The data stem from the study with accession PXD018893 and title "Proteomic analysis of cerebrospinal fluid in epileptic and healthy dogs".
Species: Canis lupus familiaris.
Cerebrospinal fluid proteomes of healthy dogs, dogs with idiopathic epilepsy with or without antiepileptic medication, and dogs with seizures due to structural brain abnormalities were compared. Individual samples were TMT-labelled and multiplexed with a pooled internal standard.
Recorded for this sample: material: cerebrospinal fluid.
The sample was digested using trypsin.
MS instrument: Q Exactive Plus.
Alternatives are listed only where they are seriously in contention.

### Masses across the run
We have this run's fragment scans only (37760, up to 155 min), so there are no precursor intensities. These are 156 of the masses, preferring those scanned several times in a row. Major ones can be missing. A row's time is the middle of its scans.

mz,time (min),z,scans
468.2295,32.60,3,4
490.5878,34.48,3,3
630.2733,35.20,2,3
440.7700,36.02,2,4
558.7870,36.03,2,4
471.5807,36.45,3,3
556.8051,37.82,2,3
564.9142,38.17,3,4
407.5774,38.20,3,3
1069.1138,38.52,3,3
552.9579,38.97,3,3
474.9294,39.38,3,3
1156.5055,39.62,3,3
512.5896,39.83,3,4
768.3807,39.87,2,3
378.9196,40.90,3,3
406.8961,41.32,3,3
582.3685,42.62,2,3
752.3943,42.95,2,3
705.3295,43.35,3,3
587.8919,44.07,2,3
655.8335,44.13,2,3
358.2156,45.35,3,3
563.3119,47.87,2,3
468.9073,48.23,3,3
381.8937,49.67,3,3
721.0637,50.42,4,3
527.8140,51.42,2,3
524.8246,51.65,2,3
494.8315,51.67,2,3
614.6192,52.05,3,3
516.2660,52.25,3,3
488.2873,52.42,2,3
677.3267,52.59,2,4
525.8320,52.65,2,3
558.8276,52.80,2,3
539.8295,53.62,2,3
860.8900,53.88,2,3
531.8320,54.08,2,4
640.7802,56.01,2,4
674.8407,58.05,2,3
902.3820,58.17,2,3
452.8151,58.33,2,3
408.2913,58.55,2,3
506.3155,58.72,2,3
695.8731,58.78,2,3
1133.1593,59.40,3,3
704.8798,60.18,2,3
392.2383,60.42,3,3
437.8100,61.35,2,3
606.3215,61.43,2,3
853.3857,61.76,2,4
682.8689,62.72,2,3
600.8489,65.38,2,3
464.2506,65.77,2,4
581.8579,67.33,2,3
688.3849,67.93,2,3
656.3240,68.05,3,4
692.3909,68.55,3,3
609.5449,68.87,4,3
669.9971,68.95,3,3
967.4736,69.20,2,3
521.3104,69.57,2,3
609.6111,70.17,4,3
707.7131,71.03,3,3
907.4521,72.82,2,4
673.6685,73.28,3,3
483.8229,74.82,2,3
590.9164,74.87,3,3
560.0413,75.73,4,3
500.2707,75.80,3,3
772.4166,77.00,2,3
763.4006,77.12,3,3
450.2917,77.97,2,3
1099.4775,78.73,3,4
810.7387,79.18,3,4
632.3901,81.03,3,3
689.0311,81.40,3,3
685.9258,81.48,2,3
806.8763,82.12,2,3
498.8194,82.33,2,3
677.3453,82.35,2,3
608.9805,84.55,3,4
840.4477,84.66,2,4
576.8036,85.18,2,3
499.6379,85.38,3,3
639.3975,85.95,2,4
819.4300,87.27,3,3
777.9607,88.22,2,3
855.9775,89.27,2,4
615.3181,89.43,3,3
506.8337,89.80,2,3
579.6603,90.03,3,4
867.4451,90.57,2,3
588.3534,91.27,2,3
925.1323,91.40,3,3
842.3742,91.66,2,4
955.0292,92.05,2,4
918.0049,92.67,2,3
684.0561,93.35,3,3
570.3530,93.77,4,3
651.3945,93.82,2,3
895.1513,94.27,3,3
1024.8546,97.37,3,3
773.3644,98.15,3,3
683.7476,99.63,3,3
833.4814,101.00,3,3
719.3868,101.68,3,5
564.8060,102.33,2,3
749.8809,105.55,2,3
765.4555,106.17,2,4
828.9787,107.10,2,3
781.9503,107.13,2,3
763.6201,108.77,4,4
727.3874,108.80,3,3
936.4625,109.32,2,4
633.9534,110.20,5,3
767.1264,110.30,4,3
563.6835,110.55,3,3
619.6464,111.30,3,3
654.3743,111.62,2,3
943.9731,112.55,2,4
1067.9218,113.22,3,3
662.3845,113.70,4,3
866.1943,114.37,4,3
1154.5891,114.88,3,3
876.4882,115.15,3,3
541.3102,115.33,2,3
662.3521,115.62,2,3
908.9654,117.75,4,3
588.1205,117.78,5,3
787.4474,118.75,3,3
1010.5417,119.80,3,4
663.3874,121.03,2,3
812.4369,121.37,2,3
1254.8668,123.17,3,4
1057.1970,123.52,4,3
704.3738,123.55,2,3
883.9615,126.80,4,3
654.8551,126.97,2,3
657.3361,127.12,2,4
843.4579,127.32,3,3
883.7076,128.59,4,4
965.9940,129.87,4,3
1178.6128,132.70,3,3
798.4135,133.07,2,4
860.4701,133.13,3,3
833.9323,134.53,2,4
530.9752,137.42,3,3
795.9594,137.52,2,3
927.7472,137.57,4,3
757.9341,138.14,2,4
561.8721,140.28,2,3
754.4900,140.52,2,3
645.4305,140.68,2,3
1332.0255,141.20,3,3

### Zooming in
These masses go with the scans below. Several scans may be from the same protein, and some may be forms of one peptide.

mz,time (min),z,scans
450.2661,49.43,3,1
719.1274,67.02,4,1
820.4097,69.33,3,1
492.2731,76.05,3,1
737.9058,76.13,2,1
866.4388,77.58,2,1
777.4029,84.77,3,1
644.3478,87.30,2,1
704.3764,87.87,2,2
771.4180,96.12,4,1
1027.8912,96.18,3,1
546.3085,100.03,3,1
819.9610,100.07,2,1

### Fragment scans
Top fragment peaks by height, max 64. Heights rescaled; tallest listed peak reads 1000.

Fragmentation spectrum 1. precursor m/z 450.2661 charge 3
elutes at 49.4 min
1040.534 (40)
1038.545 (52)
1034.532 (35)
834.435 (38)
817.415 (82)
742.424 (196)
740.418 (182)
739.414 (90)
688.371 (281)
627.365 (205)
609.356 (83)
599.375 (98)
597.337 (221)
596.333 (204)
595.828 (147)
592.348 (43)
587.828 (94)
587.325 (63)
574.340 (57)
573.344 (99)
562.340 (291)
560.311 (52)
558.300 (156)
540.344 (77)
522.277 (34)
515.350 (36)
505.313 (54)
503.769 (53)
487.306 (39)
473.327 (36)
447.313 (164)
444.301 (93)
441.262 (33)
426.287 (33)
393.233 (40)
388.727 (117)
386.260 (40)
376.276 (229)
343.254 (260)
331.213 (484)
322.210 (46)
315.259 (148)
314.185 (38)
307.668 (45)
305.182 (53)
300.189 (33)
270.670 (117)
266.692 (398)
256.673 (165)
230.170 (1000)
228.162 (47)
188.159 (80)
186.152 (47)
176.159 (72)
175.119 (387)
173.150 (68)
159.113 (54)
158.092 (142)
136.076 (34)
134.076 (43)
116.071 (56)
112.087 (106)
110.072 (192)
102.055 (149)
Marked peaks: 230.17 (whole tag), 331.21 (y3^2+), 266.69 (y2^2+), 175.12 (y1), 688.37 (b4), 343.25 (b1), 102.06 (E immonium), 315.26 (a1), 158.09 (y1-NH3), 388.73 (y4^2+), 112.09 (R-NH3 immonium), 573.34 (b3), 444.30 (b2), 817.42 (b5), 503.77 (y6^2+), 322.21 (y3-H2O^2+), 515.35 (y2-NH3), 426.29 (b2-H2O)
Suggested sequence: (tmt)-LTEDEK(tmt)R
Reliability: high

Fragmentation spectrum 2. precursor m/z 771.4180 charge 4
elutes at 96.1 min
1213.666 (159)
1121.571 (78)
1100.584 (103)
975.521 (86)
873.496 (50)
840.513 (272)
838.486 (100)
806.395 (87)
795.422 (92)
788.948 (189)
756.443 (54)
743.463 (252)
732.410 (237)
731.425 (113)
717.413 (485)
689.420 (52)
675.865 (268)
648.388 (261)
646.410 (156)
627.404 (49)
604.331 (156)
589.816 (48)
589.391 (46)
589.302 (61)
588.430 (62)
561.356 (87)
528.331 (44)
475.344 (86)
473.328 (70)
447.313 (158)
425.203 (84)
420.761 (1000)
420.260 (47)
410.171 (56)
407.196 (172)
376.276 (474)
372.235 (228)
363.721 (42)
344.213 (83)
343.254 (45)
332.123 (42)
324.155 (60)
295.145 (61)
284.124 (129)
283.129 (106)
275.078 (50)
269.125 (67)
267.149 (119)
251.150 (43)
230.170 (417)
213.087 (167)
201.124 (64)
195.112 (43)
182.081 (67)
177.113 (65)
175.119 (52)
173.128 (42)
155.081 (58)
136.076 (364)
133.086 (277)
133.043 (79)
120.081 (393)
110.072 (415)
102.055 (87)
Marked peaks: 420.76 (y6^2+), 376.28 (y1), 230.17 (whole tag), 110.07 (H immonium), 136.08 (Y immonium), 840.51 (y6), 675.87 (b10^2+), 743.46 (y5), 732.41 (b11^2+), 372.24 (y5^2+), 788.95 (b12^2+), 1213.67 (b9), 646.41 (y4), 1100.58 (b8), 838.49 (b13^2+), 102.06 (E immonium), 975.52 (b15^2+), 475.34 (y2), 133.04 (C(cam) immonium), 1121.57 (b17^2+), 269.13 (int(PGN)), 324.16 (int(EPP)), 155.08 (int(PG)), 756.44 (b5), 627.40 (b4), 589.39 (y3), 343.25 (b1), 528.33 (b3), 195.11 (int(PP)), 251.15 (int(IH)), 363.72 (y5-NH3^2+)
Suggested sequence: (tmt)-LQGVEETNIHLLVC(cam)NYEPPGNVK(tmt) with an M+1 precursor
Reliability: high

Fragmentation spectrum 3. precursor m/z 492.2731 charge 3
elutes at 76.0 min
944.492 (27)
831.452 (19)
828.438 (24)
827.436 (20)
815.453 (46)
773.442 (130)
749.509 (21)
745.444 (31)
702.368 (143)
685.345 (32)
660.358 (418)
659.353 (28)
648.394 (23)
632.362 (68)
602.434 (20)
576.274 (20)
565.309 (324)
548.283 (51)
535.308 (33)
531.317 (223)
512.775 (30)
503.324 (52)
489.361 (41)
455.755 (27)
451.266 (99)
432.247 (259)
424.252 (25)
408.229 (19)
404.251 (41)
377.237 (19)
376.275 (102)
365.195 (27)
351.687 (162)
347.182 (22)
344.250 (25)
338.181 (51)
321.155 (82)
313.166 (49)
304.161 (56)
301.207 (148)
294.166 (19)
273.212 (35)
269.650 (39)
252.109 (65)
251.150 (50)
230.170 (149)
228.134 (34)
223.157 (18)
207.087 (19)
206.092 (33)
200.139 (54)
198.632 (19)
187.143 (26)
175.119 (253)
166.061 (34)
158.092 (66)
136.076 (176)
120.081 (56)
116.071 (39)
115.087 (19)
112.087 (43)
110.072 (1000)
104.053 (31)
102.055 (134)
Marked peaks: 110.07 (H immonium), 660.36 (b4), 565.31 (y4), 432.25 (b2), 175.12 (y1), 531.32 (b3), 136.08 (Y immonium), 351.69 (y5^2+), 230.17 (whole tag), 301.21 (b1), 702.37 (y5), 102.06 (E immonium), 773.44 (b5), 451.27 (y3), 321.16 (y2-NH3), 632.36 (a4), 158.09 (y1-NH3), 252.11 (int(HN)), 200.14 (int(NL-CO)), 503.32 (a3), 548.28 (y4-NH3), 338.18 (y2), 251.15 (int(LH)), 815.45 (y6), 112.09 (R-NH3 immonium), 404.25 (a2), 273.21 (a1), 228.13 (int(NL)), 685.35 (y5-NH3), 745.44 (a5), 104.05 (M immonium), 512.78 (b7^2+), 455.76 (b6^2+), 365.20 (int(LHN)), 944.49 (y7), 408.23 (y6^2+), 223.16 (int(LH-CO))
Suggested sequence: (tmt)-AMVELHNLYR
Reliability: high

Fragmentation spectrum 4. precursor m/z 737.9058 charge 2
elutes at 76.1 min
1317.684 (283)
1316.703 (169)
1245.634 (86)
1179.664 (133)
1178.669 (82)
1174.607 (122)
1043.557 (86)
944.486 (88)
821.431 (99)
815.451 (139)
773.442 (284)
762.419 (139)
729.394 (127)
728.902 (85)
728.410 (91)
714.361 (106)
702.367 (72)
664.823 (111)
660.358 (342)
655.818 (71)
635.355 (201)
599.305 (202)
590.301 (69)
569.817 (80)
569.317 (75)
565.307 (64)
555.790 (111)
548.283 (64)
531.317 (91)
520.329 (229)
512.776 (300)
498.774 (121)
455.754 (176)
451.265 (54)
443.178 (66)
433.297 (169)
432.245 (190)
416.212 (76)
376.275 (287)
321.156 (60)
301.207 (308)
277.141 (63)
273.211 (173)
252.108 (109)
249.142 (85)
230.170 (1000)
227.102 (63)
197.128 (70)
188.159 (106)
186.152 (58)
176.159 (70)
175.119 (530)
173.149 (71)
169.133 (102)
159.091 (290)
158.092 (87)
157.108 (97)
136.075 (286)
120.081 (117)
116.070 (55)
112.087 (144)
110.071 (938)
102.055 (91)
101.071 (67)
The same neutral mass as scan 3, in a different charge state and at about the same time. Shared peaks include scan 3's b6^2+, b7^2+, y1, y3, y4, y5, y6 and y7.
Marked peaks: 230.17 (whole tag), 110.07 (H immonium), 175.12 (y1), 660.36 (b4), 301.21 (b1), 512.78 (b7^2+), 136.08 (Y immonium), 773.44 (b5), 432.25 (b2), 455.75 (b6^2+), 273.21 (a1), 112.09 (R-NH3 immonium), 815.45 (y6), 729.39 (p-NH3^2+), 1174.61 (y9), 252.11 (int(HN)), 157.11 (y1-H2O), 102.06 (E immonium), 531.32 (b3), 944.49 (y7), 158.09 (y1-NH3), 1043.56 (y8), 728.90 (p-H2O^2+), 569.82 (b8^2+ iso1), 569.32 (b8^2+), 702.37 (y5), 565.31 (y4), 548.28 (y4-NH3), 321.16 (y2-NH3), 451.27 (y3)
Suggested sequence: (tmt)-AMVELHNLYR
Reliability: high

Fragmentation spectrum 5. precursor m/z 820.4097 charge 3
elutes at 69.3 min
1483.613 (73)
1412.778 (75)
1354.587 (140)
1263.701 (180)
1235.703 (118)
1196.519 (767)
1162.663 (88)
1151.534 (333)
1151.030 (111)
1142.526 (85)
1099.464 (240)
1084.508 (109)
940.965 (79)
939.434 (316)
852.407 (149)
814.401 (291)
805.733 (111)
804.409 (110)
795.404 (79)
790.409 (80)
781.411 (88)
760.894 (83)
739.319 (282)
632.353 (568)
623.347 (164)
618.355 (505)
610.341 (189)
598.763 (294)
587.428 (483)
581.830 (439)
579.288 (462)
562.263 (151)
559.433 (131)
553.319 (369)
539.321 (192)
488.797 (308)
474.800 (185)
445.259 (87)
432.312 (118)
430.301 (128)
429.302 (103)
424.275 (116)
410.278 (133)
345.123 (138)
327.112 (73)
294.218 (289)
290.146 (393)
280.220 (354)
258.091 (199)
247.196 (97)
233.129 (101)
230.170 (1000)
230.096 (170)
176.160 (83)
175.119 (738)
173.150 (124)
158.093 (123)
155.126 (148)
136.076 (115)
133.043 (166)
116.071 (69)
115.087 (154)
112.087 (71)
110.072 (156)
Marked peaks: 230.17 (whole tag), 1196.52 (y10), 175.12 (y1), 632.35 (b7^2+), 587.43 (b1), 579.29 (y5), 581.83 (b6^2+), 290.15 (y5^2+), 553.32 (b5^2+), 939.43 (y8), 488.80 (b4^2+), 598.76 (y10^2+), 814.40 (p-H2O^3+), 294.22 (b1^2+), 739.32 (y6), 1099.46 (y9), 258.09 (int(PC(cam))), 1263.70 (b7), 230.10 (int(PC(cam)-CO)), 133.04 (C(cam) immonium), 623.35 (b7-H2O^2+), 562.26 (y5-NH3), 852.41 (y7), 1354.59 (y12), 345.12 (int(PC(cam)S)), 559.43 (a1), 158.09 (y1-NH3), 1235.70 (a7), 424.28 (b3^2+), 136.08 (Y immonium), 804.41 (b10^2+), 760.89 (b9^2+), 795.40 (b10-H2O^2+), 940.97 (b12^2+), 327.11 (int(PC(cam)S-H2O)), 112.09 (R-NH3 immonium)
Suggested sequence: (tmt)-K(tmt)PYEEGTPC(cam)SLC(cam)PSGYR
Reliability: high

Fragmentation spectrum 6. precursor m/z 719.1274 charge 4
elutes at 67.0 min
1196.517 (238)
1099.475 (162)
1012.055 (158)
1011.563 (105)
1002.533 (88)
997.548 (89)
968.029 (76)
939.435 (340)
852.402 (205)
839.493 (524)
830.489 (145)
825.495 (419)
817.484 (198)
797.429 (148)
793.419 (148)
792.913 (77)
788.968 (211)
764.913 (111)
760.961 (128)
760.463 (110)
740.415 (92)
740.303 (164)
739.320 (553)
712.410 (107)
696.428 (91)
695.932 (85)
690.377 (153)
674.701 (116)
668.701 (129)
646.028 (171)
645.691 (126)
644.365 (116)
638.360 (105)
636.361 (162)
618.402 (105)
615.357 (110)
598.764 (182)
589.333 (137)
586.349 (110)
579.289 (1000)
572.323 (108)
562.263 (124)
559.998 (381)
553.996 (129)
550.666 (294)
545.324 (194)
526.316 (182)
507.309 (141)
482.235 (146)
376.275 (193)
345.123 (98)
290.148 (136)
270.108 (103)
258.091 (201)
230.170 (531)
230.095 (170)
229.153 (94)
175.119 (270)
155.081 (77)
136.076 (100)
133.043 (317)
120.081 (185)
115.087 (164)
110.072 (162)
Against scan 5, the neutral mass is about 414.27 Da heavier. Shared peaks include that scan's y5, y5^2+, y6, y7, y8, y9, y10 and y10^2+. Shifted by that mass, divided by the ion's charge: that scan's b4^2+ to 695.93 (b6^2+ here), b5^2+ to 760.46 (b7^2+ here), b6^2+ to 788.97 (b8^2+ here), b7^2+ to 839.49 (b9^2+ here), b9^2+ to 968.03 (b11^2+ here).
Marked peaks: 579.29 (y5), 739.32 (y6), 230.17 (whole tag), 839.49 (b9^2+), 560.00 (b9^3+), 939.44 (y8), 133.04 (C(cam) immonium), 175.12 (y1), 1196.52 (y10), 788.97 (b8^2+), 852.40 (y7), 258.09 (int(PC(cam))), 598.76 (y10^2+), 526.32 (b8^3+), 646.03 (b11^3+ iso1), 230.10 (int(PC(cam)-CO)), 1099.48 (y9), 482.24 (y4), 830.49 (b9-H2O^2+), 507.31 (b7^3+), 290.15 (y5^2+), 760.96 (b7^2+ iso1), 645.69 (b11^3+), 562.26 (y5-NH3), 674.70 (b12^3+), 760.46 (b7^2+), 136.08 (Y immonium), 345.12 (int(PC(cam)S)), 696.43 (b6^2+ iso1), 695.93 (b6^2+), 968.03 (b11^2+)
Suggested sequence: (tmt)-GK(tmt)K(tmt)PYEEGTPC(cam)SLC(cam)PSGYR
Reliability: high

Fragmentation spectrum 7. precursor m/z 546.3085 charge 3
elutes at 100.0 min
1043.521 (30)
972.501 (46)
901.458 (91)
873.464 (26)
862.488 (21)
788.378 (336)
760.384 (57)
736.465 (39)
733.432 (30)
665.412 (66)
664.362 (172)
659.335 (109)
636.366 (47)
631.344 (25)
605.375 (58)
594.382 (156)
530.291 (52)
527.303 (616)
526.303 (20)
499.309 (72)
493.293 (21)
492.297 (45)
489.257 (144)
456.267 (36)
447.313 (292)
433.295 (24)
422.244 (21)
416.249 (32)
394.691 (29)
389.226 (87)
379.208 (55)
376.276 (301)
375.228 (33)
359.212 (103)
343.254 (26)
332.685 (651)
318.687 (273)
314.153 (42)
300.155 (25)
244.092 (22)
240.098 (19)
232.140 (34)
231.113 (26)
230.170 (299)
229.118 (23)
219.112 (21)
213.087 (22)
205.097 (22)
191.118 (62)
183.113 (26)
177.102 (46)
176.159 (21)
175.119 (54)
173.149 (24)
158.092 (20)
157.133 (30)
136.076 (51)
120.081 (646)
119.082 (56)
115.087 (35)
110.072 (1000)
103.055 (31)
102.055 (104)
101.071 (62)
Marked peaks: 120.08 (F immonium), 788.38 (b4), 376.28 (y1), 230.17 (whole tag), 447.31 (y2), 594.38 (y3), 659.34 (b3), 102.06 (E immonium), 901.46 (b5), 665.41 (y4), 760.38 (a4), 530.29 (b2), 972.50 (b6), 736.47 (y5), 416.25 (b1), 873.46 (a5), 631.34 (a3)
Suggested sequence: (tmt)-WNEELAAFAK(tmt)
Reliability: high

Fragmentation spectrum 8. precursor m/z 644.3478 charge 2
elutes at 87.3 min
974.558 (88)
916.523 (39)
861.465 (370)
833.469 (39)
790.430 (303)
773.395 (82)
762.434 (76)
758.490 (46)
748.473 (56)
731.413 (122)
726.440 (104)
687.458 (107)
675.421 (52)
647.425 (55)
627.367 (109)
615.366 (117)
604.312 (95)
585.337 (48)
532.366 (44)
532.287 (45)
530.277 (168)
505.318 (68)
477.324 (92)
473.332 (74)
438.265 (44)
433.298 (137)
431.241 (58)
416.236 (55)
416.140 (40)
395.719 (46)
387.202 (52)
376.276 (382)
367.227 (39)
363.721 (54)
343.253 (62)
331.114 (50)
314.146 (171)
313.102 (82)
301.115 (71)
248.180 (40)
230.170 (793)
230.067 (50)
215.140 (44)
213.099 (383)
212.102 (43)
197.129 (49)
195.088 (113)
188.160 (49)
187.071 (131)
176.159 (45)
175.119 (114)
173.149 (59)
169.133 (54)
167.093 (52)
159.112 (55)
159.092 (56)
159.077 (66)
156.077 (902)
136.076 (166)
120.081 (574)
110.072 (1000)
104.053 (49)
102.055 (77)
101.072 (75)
Marked peaks: 110.07 (H immonium), 156.08 (y1), 230.17 (whole tag), 120.08 (F immonium), 213.10 (y2), 861.47 (b6), 790.43 (b5), 314.15 (y3), 530.28 (b3), 195.09 (y2-H2O), 974.56 (b7), 102.06 (E immonium), 762.43 (a5), 159.08 (int(TG)), 416.24 (b2), 197.13 (int(IT-H2O)), 215.14 (int(IT)), 833.47 (a6)
Suggested sequence: (tmt)-GENLFAITGH
Reliability: high

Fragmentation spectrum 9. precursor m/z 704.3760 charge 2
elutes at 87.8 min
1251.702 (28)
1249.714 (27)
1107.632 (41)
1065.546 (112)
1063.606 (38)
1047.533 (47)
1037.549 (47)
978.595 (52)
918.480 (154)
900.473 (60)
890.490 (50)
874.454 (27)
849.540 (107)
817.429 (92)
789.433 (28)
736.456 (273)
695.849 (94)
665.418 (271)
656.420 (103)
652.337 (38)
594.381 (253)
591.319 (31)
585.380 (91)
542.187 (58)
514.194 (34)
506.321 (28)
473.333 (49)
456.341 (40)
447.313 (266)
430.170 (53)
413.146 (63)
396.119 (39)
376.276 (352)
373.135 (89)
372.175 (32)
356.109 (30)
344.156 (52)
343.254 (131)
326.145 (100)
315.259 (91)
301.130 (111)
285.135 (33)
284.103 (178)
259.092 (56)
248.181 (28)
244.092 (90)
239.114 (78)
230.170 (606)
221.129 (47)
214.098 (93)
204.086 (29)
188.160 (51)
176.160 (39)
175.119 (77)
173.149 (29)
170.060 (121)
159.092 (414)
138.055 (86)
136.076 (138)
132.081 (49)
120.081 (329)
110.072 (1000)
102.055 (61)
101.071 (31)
Compared with scan 7, this peptide measures about 229.17 Da lighter. Shared peaks include that scan's y1, y2, y3, y4 and y5. Moved by the same mass: scan 7's b2 to 301.13, b3 to 430.17.
Marked peaks: 230.17 (whole tag), 159.09 (W immonium), 376.28 (y1), 120.08 (F immonium), 736.46 (y5), 665.42 (y4), 447.31 (y2), 594.38 (y3), 284.10 (b2-NH3), 301.13 (b2), 849.54 (y6), 373.14 (int(NEE)), 413.15 (b3-NH3), 102.06 (E immonium), 542.19 (b4-NH3), 430.17 (b3), 1107.63 (y8), 372.18 (int(EEL))
Suggested sequence: WNEELAAFAK(tmt)
Reliability: high

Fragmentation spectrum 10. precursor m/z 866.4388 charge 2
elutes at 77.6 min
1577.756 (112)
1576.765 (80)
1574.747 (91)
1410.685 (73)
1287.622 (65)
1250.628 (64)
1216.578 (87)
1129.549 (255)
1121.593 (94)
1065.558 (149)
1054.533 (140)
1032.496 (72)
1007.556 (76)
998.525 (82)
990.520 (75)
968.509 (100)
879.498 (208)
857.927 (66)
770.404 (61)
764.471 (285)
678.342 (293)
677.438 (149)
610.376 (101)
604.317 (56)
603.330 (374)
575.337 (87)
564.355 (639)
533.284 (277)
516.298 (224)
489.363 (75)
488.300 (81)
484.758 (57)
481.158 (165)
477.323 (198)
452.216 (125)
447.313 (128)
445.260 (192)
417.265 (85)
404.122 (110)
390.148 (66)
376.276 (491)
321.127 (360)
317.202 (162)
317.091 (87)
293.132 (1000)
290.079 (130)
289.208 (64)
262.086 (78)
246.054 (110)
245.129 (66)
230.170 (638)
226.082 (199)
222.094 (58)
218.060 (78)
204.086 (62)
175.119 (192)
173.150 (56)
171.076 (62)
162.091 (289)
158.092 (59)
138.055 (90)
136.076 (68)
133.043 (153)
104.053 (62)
Marked peaks: 230.17 (whole tag), 603.33 (b4), 678.34 (y5), 1129.55 (y10), 516.30 (b3), 175.12 (y1), 445.26 (b2), 317.20 (b1), 1054.53 (b9), 452.22 (int(PPAAD)), 1216.58 (y11), 575.34 (a4), 417.27 (a2), 488.30 (a3), 1032.50 (y9), 857.93 (p-NH3^2+), 1287.62 (y12), 289.21 (a1), 104.05 (M immonium), 158.09 (y1-NH3)
Suggested sequence: (tmt)-SQASPPAADMLQMR
Reliability: high

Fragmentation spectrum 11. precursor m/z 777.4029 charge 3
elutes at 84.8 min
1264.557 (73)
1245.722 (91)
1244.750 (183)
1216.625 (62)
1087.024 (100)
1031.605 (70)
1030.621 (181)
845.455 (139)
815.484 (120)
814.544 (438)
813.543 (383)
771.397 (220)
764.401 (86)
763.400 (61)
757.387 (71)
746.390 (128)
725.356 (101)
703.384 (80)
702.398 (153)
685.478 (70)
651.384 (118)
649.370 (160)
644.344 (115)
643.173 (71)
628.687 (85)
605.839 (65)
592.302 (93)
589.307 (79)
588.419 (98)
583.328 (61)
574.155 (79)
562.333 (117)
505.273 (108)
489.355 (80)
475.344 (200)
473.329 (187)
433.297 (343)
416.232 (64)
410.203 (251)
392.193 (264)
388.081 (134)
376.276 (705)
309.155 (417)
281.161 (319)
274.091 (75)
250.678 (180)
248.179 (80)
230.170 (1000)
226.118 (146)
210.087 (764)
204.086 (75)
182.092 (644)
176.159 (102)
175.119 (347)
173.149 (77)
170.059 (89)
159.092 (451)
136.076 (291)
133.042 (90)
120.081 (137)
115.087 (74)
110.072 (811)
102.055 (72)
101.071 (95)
Marked peaks: no ion series assigned
Suggested sequence: unidentified

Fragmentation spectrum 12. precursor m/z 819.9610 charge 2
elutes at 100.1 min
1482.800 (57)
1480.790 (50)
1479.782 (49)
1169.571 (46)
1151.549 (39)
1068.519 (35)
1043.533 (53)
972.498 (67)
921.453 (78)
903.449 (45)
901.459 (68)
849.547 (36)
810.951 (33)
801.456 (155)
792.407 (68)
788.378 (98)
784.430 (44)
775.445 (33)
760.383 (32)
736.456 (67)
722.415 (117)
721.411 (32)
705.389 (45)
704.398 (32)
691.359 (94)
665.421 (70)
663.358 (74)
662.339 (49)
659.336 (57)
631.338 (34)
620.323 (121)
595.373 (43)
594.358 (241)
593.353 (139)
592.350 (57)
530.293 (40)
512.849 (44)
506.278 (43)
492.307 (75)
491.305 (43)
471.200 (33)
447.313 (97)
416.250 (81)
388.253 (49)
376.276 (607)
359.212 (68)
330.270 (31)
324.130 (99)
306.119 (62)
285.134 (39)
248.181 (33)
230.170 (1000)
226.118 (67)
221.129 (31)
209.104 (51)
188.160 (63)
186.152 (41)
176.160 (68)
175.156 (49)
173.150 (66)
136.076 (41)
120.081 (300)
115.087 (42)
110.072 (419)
Marked peaks: 230.17 (whole tag), 376.28 (y1), 120.08 (F immonium), 788.38 (b4), 447.31 (y2), 416.25 (b1), 665.42 (y4), 901.46 (b5), 736.46 (y5), 972.50 (b6), 659.34 (b3), 1043.53 (b7), 388.25 (a1), 530.29 (b2), 849.55 (y6), 631.34 (a3), 760.38 (a4)
Suggested sequence: (tmt)-WNEELAAFAK(tmt) with an M+2 precursor
Reliability: high

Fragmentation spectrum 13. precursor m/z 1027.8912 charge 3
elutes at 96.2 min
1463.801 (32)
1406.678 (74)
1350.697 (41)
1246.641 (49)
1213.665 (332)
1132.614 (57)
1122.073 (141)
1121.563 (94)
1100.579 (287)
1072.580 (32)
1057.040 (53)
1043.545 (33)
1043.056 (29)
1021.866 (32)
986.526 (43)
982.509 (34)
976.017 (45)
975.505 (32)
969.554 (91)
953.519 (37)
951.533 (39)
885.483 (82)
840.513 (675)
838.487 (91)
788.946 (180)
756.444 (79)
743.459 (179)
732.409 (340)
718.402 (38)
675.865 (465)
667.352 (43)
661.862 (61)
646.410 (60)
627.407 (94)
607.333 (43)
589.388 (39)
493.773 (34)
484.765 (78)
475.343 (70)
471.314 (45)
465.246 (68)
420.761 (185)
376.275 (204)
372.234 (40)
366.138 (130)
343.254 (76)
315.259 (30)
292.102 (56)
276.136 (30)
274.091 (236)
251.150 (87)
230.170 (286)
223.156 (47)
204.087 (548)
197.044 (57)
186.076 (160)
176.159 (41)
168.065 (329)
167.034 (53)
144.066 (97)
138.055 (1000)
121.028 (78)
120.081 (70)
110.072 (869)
Marked peaks: 110.07 (H immonium), 840.51 (y6), 675.87 (b10^2+), 732.41 (b11^2+), 1213.67 (b9), 1100.58 (b8), 230.17 (whole tag), 376.28 (y1), 420.76 (y6^2+), 788.95 (b12^2+), 743.46 (y5), 1122.07 (b17^2+ iso1), 1121.56 (b17^2+), 627.41 (b4), 838.49 (b13^2+), 969.55 (y7), 251.15 (int(IH)), 885.48 (b6), 756.44 (b5), 343.25 (b1), 1406.68 (y10), 475.34 (y2), 465.25 (int(PPGNV)), 646.41 (y4), 1132.61 (y8), 1057.04 (b16^2+), 1246.64 (y9), 223.16 (int(IH-CO)), 471.31 (b2), 986.53 (b7), 667.35 (b10-NH3^2+), 1350.70 (b10), 372.23 (y5^2+), 951.53 (y7-H2O), 589.39 (y3), 1463.80 (b11), 1072.58 (a8), 975.51 (b15^2+), 1021.87 (p-H2O^3+), 315.26 (a1)
Suggested sequence: (tmt)-LQGVEETNIHLLVC(cam)NYEPPGNVK(tmt)
Reliability: high

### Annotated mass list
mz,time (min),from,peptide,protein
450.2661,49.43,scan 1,(tmt)-LTEDEK(tmt)R,PI16
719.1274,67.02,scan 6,(tmt)-GK(tmt)K(tmt)PYEEGTPC(cam)SLC(cam)PSGYR,PI16
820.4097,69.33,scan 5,(tmt)-K(tmt)PYEEGTPC(cam)SLC(cam)PSGYR,PI16
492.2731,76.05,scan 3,(tmt)-AMVELHNLYR,PI16
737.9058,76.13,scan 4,(tmt)-AMVELHNLYR,PI16
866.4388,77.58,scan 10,(tmt)-SQASPPAADMLQMR,PI16
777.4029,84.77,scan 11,unknown,-
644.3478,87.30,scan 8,(tmt)-GENLFAITGH,PI16
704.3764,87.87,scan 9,WNEELAAFAK(tmt),PI16
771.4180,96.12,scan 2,(tmt)-LQGVEETNIHLLVC(cam)NYEPPGNVK(tmt) with an M+1 precursor,PI16
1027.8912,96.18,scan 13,(tmt)-LQGVEETNIHLLVC(cam)NYEPPGNVK(tmt),PI16
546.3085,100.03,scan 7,(tmt)-WNEELAAFAK(tmt),PI16
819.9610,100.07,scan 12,(tmt)-WNEELAAFAK(tmt) with an M+2 precursor,PI16

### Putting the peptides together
- Scans 1, 2, 3, 4, 5, 6, 7, 8, 9, 10, 12 and 13: 8 peptides of Peptidase inhibitor 16 (PI16, A0A8P0N4L7). These scans cover residues 25-65, 83-92 and 147-188 of its 458 residues.